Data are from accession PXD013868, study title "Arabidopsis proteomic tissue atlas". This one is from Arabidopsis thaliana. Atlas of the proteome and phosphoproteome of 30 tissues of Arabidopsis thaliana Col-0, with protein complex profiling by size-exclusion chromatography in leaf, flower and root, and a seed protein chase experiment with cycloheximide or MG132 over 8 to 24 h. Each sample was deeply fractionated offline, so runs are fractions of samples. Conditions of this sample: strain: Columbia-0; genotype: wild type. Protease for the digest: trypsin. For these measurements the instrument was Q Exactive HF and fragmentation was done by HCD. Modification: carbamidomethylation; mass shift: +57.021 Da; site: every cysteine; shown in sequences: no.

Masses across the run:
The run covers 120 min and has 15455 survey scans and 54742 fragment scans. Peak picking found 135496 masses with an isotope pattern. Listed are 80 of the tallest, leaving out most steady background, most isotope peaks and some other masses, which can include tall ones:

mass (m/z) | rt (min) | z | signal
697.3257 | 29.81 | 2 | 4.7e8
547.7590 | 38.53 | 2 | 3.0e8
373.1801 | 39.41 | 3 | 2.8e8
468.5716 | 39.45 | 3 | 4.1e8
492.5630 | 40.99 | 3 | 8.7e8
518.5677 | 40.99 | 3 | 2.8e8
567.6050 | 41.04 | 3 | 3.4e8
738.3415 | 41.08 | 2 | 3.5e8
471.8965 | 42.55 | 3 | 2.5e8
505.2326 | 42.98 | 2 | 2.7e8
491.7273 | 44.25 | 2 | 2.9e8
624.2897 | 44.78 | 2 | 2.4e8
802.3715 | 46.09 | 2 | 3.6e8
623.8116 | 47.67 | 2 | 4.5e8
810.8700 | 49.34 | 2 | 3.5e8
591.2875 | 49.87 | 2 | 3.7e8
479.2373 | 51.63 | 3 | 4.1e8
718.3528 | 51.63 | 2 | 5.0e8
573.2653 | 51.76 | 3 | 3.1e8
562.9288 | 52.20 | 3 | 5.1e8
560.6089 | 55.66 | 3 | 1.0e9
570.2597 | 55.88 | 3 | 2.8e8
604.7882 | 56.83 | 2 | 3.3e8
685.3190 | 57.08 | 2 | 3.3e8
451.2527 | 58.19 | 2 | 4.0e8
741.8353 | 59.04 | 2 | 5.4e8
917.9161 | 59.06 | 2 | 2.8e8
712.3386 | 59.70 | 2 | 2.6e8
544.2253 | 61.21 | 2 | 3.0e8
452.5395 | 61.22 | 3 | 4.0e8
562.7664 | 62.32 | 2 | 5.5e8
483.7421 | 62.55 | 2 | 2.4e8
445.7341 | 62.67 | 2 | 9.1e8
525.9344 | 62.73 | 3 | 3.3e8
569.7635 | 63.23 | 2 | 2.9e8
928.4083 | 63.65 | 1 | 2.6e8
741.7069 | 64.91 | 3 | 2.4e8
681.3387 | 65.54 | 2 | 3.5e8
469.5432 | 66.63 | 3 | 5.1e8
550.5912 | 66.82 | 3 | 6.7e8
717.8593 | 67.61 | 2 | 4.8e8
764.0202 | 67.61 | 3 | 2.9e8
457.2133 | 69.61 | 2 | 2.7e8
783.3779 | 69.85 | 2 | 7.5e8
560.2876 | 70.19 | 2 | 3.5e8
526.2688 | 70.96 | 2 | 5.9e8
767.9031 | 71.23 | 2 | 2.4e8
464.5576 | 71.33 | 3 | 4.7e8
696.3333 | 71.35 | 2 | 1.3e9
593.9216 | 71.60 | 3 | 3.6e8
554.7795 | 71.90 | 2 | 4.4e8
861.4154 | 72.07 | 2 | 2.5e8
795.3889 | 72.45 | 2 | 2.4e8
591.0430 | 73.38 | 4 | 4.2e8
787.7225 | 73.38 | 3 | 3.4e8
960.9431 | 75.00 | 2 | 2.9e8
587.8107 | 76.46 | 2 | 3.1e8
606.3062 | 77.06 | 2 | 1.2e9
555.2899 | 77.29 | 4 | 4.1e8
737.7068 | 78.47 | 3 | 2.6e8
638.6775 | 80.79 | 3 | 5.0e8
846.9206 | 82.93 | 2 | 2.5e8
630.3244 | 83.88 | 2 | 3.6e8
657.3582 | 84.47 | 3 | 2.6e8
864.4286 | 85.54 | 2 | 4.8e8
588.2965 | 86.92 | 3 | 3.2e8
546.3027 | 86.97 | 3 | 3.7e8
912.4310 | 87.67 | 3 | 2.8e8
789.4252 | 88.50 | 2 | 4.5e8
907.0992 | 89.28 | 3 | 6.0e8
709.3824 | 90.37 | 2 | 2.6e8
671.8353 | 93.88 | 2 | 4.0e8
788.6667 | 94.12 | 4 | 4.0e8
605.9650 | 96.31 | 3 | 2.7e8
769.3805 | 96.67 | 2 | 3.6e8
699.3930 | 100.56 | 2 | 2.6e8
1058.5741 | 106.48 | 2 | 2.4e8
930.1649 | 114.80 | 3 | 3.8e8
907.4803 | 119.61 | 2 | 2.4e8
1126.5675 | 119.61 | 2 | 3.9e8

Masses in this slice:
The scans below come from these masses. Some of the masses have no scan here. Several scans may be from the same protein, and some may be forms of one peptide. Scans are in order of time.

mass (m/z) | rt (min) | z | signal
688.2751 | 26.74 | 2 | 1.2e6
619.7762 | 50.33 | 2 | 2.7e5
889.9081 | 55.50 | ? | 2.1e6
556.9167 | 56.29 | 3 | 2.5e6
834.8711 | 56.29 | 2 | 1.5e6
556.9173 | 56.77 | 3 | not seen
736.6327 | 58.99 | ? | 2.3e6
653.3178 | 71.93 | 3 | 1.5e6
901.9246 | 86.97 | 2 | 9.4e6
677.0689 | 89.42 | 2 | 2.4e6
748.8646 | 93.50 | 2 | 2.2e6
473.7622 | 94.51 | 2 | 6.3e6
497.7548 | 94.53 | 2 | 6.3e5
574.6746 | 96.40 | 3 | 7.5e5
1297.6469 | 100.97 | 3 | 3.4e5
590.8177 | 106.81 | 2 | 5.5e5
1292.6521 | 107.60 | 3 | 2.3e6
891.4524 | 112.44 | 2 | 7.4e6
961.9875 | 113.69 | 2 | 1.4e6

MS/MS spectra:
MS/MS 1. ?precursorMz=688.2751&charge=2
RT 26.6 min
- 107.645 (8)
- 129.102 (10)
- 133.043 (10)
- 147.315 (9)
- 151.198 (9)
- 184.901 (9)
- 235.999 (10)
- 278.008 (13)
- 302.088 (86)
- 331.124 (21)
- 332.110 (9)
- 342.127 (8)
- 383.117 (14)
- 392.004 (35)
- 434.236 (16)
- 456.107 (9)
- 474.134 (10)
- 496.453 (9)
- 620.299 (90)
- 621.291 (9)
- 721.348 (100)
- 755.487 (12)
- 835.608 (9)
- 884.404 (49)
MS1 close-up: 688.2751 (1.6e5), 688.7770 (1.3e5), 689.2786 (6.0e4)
Assignments: 133.043 immonium C(cam), 332.110 b3, 434.236 y4, 474.134 b4-H2O, 620.299 y6, 721.348 y7, 884.404 y8
Best hit: ESDCYTGETSAR
Match confidence: 0.90

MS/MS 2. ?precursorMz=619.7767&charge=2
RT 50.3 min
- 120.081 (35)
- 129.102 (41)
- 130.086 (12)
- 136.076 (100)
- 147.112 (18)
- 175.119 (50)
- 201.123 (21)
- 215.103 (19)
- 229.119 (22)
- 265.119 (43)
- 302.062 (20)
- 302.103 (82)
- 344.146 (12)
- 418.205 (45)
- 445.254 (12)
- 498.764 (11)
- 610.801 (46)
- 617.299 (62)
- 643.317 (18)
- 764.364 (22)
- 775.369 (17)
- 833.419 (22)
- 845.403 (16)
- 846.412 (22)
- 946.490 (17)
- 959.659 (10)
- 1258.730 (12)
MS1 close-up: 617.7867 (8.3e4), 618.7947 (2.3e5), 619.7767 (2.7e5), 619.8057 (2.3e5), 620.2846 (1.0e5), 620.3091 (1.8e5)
Assignments: 120.081 immonium F, 175.119 y1, 215.103 b2, 344.146 b3, 617.299 y6, 764.364 y7
Best hit: VDEMFGAGEQR
Match confidence: 0.90

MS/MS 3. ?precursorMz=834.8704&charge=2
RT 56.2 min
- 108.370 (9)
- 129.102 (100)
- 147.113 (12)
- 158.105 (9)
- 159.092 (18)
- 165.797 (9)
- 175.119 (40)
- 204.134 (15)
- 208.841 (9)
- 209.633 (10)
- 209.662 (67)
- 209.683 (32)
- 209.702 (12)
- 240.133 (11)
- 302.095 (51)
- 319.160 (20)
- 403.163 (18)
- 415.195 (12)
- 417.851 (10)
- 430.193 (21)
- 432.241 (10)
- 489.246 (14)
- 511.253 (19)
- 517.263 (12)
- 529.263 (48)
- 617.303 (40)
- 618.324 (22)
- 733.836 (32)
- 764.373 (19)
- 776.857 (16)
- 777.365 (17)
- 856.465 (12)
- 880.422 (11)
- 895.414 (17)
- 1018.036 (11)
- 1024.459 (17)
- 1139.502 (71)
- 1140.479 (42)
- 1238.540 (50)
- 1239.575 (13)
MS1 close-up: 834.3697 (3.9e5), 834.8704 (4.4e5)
Assignments: 175.119 y1, 302.095 b3, 415.195 y3-NH3, 430.193 b4, 489.246 y4, 511.253 b5-H2O, 529.263 b5, 617.303 y6, 764.373 y7, 776.857 y14^2, 777.365 y14^2 M+1, 895.414 y8, 1024.459 y9, 1238.540 y11
Best hit: DGEKVDEMFGAGEQR with an M+1 precursor
Match confidence: 0.99

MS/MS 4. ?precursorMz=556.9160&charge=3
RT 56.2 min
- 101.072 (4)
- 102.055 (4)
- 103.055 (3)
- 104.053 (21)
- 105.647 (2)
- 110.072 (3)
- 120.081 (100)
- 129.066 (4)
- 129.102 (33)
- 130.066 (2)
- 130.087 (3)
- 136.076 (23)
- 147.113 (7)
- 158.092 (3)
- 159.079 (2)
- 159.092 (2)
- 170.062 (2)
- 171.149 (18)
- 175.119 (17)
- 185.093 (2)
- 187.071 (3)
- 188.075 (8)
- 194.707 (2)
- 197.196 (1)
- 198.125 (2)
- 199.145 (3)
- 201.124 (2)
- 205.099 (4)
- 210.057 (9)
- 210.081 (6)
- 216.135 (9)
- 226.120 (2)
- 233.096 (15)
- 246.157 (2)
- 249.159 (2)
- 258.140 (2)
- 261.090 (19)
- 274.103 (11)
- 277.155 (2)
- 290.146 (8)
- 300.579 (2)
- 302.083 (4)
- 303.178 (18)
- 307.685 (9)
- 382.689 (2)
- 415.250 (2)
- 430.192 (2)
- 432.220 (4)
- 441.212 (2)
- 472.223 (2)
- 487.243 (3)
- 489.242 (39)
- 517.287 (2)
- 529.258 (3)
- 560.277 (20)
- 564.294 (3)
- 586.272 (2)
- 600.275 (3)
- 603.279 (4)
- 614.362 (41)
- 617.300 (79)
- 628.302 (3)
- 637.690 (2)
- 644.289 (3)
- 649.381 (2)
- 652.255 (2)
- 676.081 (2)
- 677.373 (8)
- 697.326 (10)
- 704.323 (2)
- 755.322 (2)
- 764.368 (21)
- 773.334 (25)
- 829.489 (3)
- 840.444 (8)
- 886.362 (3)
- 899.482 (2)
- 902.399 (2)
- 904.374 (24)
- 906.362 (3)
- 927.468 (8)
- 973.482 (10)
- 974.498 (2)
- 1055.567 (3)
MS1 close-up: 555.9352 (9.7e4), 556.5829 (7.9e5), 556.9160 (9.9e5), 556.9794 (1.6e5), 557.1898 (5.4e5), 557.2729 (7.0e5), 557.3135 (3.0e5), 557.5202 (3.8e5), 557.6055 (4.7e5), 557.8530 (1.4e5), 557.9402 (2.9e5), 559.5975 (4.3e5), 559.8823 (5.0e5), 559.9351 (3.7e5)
Assignments: 101.072 immonium Q, 102.055 immonium E, 104.053 immonium M, 120.081 immonium F, 129.066 internal GA, 158.092 y1-NH3, 175.119 y1, 187.071 internal GE, 205.099 internal FG, 233.096 internal EM-CO, 261.090 internal EM, 274.103 a3, 303.178 y2, 382.689 y7^2, 430.192 b4, 432.220 y3, 489.242 y4, 529.258 b5, 560.277 y5, 600.275 y6-NH3, 617.300 y6, 644.289 b6, 755.322 b7-H2O, 764.368 y7, 773.334 b7, 886.362 b8-H2O, 904.374 b8
Best hit: DGEKVDEMFGAGEQR with an M+1 precursor
Match confidence: 0.99

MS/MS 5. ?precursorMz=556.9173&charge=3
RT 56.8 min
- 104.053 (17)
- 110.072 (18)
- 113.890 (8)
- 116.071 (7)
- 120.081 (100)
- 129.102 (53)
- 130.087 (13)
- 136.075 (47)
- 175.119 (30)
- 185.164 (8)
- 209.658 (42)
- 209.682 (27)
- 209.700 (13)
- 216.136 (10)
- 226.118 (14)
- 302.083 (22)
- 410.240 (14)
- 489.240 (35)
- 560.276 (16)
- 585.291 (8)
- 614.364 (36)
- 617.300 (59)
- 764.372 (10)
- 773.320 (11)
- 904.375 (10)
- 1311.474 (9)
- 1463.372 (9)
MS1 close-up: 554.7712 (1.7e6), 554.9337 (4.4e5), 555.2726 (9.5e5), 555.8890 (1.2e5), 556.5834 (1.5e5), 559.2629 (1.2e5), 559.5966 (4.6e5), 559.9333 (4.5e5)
Assignments: 104.053 immonium M, 120.081 immonium F, 175.119 y1, 489.240 y4, 560.276 y5, 617.300 y6, 764.372 y7, 773.320 b7, 904.375 b8
Best hit: DGEKVDEMFGAGEQR with an M+1 precursor
Match confidence: 0.90

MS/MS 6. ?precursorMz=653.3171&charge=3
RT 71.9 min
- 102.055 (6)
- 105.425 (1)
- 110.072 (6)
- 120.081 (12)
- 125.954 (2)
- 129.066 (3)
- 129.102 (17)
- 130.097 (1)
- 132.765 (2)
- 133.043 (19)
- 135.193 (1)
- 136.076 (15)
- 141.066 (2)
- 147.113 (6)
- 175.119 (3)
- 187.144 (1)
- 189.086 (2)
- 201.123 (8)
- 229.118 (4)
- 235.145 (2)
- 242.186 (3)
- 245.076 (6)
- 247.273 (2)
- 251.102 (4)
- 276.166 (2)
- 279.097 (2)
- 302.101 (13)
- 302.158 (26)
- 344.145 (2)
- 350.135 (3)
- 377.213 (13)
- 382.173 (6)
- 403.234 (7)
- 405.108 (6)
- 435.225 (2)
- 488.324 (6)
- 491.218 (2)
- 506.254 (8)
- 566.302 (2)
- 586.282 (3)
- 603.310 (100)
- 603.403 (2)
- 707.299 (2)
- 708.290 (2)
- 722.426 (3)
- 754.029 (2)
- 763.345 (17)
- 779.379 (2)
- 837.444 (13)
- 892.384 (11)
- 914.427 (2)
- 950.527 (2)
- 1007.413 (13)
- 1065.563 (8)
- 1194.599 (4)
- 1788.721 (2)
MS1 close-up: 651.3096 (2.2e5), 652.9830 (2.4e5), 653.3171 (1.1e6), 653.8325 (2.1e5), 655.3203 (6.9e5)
Assignments: 102.055 immonium E, 120.081 immonium F, 133.043 immonium C(cam), 136.076 immonium Y, 175.119 y1, 201.123 internal DI-CO, 229.118 internal DI, 242.186 b2, 245.076 internal DE, 276.166 y2, 302.158 y5^2, 344.145 internal DID, 350.135 internal YAD, 377.213 y3, 382.173 y6^2, 405.108 internal DEC, 488.324 b4, 506.254 y4, 586.282 y5-NH3, 603.310 y5, 722.426 b6, 763.345 y6, 837.444 b7, 892.384 y7, 950.527 b8, 1007.413 y8, 1065.563 b9, 1194.599 b10
Best hit: LKFVYADIDECPETTR with an M+1 precursor
Match confidence: 0.98

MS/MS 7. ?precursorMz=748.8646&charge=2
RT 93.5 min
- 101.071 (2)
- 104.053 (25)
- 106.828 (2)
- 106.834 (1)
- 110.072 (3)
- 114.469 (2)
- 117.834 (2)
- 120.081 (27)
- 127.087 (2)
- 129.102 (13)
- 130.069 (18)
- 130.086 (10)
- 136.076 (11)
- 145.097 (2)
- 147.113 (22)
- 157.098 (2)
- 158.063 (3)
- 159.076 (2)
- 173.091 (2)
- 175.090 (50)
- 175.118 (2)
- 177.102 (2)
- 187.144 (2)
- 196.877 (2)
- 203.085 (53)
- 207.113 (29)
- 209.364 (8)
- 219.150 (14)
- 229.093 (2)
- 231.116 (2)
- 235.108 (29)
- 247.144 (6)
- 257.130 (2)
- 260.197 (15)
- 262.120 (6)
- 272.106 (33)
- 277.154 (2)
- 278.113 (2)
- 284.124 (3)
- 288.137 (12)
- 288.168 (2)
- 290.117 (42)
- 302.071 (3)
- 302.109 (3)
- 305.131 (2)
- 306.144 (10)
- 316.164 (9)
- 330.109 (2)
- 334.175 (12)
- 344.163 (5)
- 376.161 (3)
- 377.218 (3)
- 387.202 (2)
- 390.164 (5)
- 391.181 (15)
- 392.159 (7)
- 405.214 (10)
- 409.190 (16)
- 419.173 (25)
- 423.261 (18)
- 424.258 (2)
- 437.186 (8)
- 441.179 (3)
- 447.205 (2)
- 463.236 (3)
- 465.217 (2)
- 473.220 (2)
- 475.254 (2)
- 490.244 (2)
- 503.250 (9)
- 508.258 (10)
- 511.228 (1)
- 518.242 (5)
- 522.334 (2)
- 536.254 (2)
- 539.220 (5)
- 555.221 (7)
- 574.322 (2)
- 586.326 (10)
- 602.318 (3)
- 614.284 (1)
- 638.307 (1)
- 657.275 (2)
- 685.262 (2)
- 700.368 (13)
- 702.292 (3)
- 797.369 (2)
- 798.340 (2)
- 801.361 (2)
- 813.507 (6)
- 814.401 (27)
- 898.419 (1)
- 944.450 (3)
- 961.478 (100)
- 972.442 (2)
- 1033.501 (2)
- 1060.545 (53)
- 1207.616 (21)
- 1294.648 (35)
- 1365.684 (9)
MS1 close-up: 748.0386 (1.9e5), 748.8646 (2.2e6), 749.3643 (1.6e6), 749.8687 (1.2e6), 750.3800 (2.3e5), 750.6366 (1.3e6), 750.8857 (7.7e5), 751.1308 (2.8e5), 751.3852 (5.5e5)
Assignments: 104.053 immonium M, 120.081 immonium F, 129.102 y1-H2O, 130.086 y1-NH3, 136.076 immonium Y, 147.113 y1, 159.076 internal AS, 175.090 a2, 203.085 b2, 207.113 internal SF-CO, 219.150 internal FV-CO, 229.093 internal NN, 235.108 internal SF, 247.144 internal FV, 260.197 y2, 262.120 a3, 272.106 b3-H2O, 277.154 internal YL, 278.113 internal NY, 288.137 internal ASF-H2O, 290.117 b3, 306.144 internal ASF, 316.164 internal SFV-H2O, 334.175 internal SFV, 376.161 internal FNN, 392.159 internal NNY, 405.214 internal ASFV, 409.190 a4, 419.173 b4-H2O, 423.261 y3, 437.186 b4, 441.179 internal NYY, 508.258 a5, 518.242 b5-H2O, 536.254 b5, 555.221 internal NNYY, 586.326 y4, 700.368 y5, 797.369 b7, 944.450 y7-NH3, 961.478 y7, 1060.545 y8, 1207.616 y9, 1294.648 y10, 1365.684 y11
Best hit: MASFVFNNYYLK
Match confidence: 0.99

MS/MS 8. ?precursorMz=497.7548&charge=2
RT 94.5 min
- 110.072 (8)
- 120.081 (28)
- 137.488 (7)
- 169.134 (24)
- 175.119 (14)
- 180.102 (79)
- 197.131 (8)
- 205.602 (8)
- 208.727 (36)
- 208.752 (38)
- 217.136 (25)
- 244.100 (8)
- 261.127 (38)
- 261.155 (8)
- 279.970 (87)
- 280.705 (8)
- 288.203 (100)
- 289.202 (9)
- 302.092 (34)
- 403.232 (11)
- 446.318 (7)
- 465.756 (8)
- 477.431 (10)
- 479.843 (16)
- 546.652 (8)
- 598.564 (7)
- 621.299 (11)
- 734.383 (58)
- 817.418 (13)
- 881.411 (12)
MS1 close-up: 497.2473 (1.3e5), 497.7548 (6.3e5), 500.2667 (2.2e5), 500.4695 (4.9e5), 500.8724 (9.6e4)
Assignments: 175.119 y1, 261.127 b2, 288.203 y2, 403.232 y3, 465.756 prec-CH4SO^2, 621.299 y4, 734.383 y5, 817.418 y6-CH4SO, 881.411 y6
Best hit: IM[+15.9949]LW[+31.9898]DLR
Match confidence: 0.90

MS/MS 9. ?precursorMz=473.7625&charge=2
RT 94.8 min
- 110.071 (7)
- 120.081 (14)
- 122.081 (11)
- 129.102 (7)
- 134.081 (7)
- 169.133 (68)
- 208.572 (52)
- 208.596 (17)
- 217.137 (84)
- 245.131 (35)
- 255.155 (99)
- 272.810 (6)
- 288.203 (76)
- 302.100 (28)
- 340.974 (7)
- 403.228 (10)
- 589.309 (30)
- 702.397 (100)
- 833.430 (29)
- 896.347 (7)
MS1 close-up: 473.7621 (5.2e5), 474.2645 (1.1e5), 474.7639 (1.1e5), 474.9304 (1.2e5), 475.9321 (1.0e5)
Against scan 8, the neutral mass is about 47.98 Da lighter. Recurring here: scan 8's y2 and y3. Moved by the same mass: that scan's y6 to 833.430.
Assignments: 217.137 a2, 245.131 b2, 288.203 y2, 403.228 y3, 589.309 y4, 702.397 y5, 833.430 y6
Best hit: IMLWDLR
Match confidence: 0.99

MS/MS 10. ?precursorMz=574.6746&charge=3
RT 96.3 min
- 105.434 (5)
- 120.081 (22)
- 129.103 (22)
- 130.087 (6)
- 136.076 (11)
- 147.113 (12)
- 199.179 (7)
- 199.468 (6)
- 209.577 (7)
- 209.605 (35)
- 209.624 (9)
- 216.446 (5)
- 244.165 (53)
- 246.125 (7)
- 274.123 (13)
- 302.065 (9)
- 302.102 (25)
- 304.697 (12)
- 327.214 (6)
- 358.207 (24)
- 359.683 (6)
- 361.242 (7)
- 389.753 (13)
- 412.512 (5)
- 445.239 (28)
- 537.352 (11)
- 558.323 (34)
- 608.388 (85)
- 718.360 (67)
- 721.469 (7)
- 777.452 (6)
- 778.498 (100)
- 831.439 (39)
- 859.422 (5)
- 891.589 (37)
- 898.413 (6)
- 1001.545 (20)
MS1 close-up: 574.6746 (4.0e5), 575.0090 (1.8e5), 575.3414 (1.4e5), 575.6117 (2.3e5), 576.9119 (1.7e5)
Assignments: 129.103 y1-H2O, 130.087 y1-NH3, 147.113 y1, 244.165 y2, 246.125 internal LC-CO, 274.123 internal LC, 304.697 b6^2, 327.214 b3, 358.207 y3, 359.683 y6^2, 361.242 b7^2, 389.753 b8^2, 445.239 y4, 537.352 b5, 558.323 y5, 608.388 b6, 718.360 y6, 721.469 b7, 778.498 b8, 831.439 y7, 891.589 b9, 1001.545 y9
Best hit: RAVPLALGLLCISNPK
Match confidence: 0.99

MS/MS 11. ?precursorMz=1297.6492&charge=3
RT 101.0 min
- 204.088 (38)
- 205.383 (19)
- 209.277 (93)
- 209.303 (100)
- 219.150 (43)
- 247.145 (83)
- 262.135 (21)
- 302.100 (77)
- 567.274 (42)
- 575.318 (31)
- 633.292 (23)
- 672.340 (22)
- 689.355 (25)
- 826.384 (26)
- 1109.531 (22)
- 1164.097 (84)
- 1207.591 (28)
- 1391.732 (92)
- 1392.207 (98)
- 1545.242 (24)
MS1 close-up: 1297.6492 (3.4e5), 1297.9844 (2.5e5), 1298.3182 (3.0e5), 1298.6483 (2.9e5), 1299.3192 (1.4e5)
Assignments: 219.150 a2, 247.145 b2, 567.274 y5, 575.318 b6, 672.340 b7-NH3, 689.355 b7, 1109.531 b10, 1164.097 y22^2, 1207.591 y23^2, 1391.732 y27^2, 1545.242 y29^2
Best hit: FVLSGANIM[+15.9949]CPGLTSPGGVLDQEVEAERPVAIYAEGK
Match confidence: 0.60
Competing matches: none of these (0.40)

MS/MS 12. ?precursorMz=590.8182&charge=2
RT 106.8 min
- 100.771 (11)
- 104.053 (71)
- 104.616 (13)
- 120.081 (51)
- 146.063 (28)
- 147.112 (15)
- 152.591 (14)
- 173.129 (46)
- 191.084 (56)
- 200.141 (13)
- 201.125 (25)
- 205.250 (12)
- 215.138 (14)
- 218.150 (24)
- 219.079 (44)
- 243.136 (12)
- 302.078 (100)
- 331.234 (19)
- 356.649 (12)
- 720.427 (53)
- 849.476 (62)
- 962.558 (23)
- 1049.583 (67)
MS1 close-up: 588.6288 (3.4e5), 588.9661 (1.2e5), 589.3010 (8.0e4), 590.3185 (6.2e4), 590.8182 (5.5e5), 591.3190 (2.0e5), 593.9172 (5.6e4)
Assignments: 104.053 immonium M, 120.081 immonium F, 147.112 y1, 191.084 a2, 200.141 y2-H2O, 201.125 y2-NH3, 215.138 internal LE-CO, 218.150 y2, 219.079 b2, 243.136 internal LE, 331.234 y3, 720.427 y6, 849.476 y7, 962.558 y8, 1049.583 y9
Best hit: MSLEEFLLAK
Match confidence: 0.99

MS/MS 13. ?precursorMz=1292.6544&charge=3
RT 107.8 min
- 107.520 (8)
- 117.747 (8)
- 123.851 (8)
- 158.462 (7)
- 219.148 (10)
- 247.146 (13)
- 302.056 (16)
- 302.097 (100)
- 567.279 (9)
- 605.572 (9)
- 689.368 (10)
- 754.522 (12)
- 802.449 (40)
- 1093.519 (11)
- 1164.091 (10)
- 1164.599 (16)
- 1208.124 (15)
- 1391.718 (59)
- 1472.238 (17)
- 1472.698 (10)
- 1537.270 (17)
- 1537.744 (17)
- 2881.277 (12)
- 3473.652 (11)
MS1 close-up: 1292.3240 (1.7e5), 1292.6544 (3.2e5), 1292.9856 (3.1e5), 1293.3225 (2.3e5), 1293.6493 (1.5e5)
Assignments: 219.148 a2, 247.146 b2, 567.279 y5, 689.368 b7, 802.449 b8, 1093.519 b10, 1164.091 y22^2, 1164.599 y22^2 M+1, 1391.718 y27^2, 1537.270 y29^2
Best hit: FVLSGANIMCPGLTSPGGVLDQEVEAERPVAIYAEGK with an M+1 precursor
Match confidence: 0.55
Competing matches: FVLSGANIMCPGLTSPGGVLDQ[+0.9840]EVEAERPVAIYAEGK (0.05); none of these (0.40)

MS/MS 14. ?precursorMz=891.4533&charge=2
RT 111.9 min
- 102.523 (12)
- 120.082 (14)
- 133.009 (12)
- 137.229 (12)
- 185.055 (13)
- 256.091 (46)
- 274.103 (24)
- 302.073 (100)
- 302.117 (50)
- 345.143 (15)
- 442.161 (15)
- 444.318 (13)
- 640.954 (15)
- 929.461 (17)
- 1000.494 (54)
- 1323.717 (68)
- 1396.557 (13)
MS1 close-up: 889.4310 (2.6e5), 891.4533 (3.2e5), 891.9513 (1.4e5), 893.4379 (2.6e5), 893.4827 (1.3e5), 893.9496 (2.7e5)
Assignments: 120.082 immonium F, 185.055 b2-H2O, 256.091 b3-H2O, 274.103 b3, 345.143 b4, 442.161 b5-NH3, 929.461 y7, 1323.717 y11
Best hit: DSAANPLIAFTYEELK
Match confidence: 0.90

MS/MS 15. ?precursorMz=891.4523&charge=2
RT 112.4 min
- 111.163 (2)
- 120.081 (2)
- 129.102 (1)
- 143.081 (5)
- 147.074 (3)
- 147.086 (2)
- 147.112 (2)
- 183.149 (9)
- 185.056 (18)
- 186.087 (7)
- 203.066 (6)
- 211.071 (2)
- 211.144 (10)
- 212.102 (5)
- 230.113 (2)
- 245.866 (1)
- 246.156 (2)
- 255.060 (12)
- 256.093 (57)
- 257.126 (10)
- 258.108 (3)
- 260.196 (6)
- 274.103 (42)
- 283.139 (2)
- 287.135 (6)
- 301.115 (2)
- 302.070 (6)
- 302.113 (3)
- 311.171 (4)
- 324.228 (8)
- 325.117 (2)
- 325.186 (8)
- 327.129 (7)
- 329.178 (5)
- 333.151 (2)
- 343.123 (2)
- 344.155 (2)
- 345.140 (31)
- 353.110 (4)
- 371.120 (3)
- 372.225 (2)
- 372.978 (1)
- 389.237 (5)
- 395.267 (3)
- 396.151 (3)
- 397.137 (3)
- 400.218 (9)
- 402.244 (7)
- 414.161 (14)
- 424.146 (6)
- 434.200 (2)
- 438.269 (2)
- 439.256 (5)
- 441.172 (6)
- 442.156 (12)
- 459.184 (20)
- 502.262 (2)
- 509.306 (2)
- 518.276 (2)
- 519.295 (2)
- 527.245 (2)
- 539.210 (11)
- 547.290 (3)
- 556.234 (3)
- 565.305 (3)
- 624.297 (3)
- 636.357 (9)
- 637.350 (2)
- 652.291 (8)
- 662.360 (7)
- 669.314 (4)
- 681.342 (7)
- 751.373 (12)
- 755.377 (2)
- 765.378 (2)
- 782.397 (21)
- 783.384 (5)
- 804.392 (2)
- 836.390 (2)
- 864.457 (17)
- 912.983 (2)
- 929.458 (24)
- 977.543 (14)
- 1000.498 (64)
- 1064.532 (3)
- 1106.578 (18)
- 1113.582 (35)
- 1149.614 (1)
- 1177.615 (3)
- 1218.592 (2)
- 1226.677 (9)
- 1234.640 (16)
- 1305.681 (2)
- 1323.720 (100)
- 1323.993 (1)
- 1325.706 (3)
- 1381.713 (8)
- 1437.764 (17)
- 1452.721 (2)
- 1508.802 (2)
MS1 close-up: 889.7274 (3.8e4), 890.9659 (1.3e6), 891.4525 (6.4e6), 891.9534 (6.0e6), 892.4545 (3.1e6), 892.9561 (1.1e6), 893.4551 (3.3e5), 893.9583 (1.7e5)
Same precursor as scan 14. Recurring here: that scan's b3, b4, y7 and y11.
Assignments: 120.081 immonium F, 129.102 y1-H2O, 143.081 internal AA, 147.112 y1, 183.149 internal PL-CO, 185.056 b2-H2O, 186.087 internal AN, 203.066 b2, 211.144 internal PL, 212.102 internal NP, 230.113 internal SAA, 256.093 b3-H2O, 257.126 internal AAN, 260.196 y2, 274.103 b3, 283.139 internal ANP, 324.228 internal PLI, 325.186 internal NPL, 327.129 b4-H2O, 344.155 internal SAAN, 345.140 b4, 389.237 y3, 395.267 internal PLIA, 438.269 internal NPLI, 441.172 b5-H2O, 442.156 b5-NH3, 459.184 b5, 518.276 y4, 539.210 b6-NH3, 556.234 b6, 652.291 b7-NH3, 662.360 y11^2, 669.314 b7, 681.342 y5, 765.378 b8-NH3, 782.397 b8, 929.458 y7, 1000.498 b10, 1113.582 y9, 1226.677 y10, 1323.720 y11, 1437.764 y12, 1508.802 y13
Best hit: DSAANPLIAFTYEELK
Match confidence: 0.99

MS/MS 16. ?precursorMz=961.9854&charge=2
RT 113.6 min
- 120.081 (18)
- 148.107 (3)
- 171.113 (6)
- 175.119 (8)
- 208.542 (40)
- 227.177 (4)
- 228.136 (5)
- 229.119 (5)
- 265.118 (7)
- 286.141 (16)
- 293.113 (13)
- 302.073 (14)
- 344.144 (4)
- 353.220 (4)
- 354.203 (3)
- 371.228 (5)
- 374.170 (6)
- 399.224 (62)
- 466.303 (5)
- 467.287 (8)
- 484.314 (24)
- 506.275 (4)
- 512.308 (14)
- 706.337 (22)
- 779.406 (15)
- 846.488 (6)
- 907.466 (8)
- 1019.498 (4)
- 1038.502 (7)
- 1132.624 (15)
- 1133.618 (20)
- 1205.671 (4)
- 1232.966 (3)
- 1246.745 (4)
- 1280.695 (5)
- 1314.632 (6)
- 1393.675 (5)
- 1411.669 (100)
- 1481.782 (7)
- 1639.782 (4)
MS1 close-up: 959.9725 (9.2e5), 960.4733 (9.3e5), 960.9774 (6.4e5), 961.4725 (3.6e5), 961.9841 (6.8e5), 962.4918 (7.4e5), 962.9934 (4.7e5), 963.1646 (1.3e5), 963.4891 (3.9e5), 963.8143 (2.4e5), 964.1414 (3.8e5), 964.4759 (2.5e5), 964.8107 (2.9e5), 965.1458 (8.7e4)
Assignments: 120.081 immonium F, 171.113 b2, 175.119 y1, 229.119 internal ID, 286.141 internal GID, 371.228 a4, 374.170 internal PFE, 399.224 b4, 484.314 a5, 512.308 b5, 706.337 y12^2, 779.406 y7, 907.466 y8, 1038.502 y9, 1411.669 y12, 1639.782 y14
Best hit: LGIDLPFEMQGSEAFIR
Match confidence: 0.99

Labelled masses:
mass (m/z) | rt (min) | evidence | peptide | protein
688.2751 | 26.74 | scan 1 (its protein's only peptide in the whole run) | ESDCYTGETSAR | APF1 (rests on one peptide)
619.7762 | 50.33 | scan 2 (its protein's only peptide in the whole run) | VDEMFGAGEQR | At3g53220 (rests on one peptide)
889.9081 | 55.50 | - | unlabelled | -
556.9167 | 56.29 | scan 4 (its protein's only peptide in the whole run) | DGEKVDEMFGAGEQR with an M+1 precursor | At3g53220 (rests on one peptide)
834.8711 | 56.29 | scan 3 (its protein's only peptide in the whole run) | DGEKVDEMFGAGEQR with an M+1 precursor | At3g53220 (rests on one peptide)
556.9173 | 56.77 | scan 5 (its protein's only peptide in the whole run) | DGEKVDEMFGAGEQR with an M+1 precursor | At3g53220 (rests on one peptide)
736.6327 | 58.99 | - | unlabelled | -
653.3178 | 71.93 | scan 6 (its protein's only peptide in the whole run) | LKFVYADIDECPETTR with an M+1 precursor | At3g53220 (rests on one peptide)
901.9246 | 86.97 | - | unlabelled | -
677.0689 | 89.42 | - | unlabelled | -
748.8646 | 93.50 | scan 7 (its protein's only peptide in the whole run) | MASFVFNNYYLK | PDCB5 (rests on one peptide)
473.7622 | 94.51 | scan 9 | IMLWDLR | WDR12
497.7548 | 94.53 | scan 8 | IM[+15.9949]LW[+31.9898]DLR | WDR12
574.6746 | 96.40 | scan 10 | RAVPLALGLLCISNPK | RPN1A (or a close relative)
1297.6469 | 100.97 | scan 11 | FVLSGANIM[+15.9949]CPGLTSPGGVLDQEVEAERPVAIYAEGK (uncertain) | PUA domain-containing protein (A0A654E944), if the peptide is right
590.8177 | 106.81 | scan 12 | MSLEEFLLAK | WDR12
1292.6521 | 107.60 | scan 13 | FVLSGANIMCPGLTSPGGVLDQEVEAERPVAIYAEGK with an M+1 precursor (uncertain) | PUA domain-containing protein (A0A654E944), if the peptide is right
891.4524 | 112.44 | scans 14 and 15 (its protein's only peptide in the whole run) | DSAANPLIAFTYEELK | PBL16 (rests on one peptide)
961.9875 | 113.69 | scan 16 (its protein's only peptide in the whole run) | LGIDLPFEMQGSEAFIR | At1g73020 (rests on one peptide)

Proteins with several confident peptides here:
- Scans 2, 3, 4, 5 and 6: 3 peptides of Thioredoxin-like 3-3 (At3g53220, Q8LCH9). These scans cover residues 75-90 and 103-117 of its 126 residues.
- Scans 8, 9 and 12: 2 peptides of Ribosome biogenesis protein WDR12 homolog (WDR12, Q9LF27). These scans cover residues 73-82 and 383-389 of its 433 residues.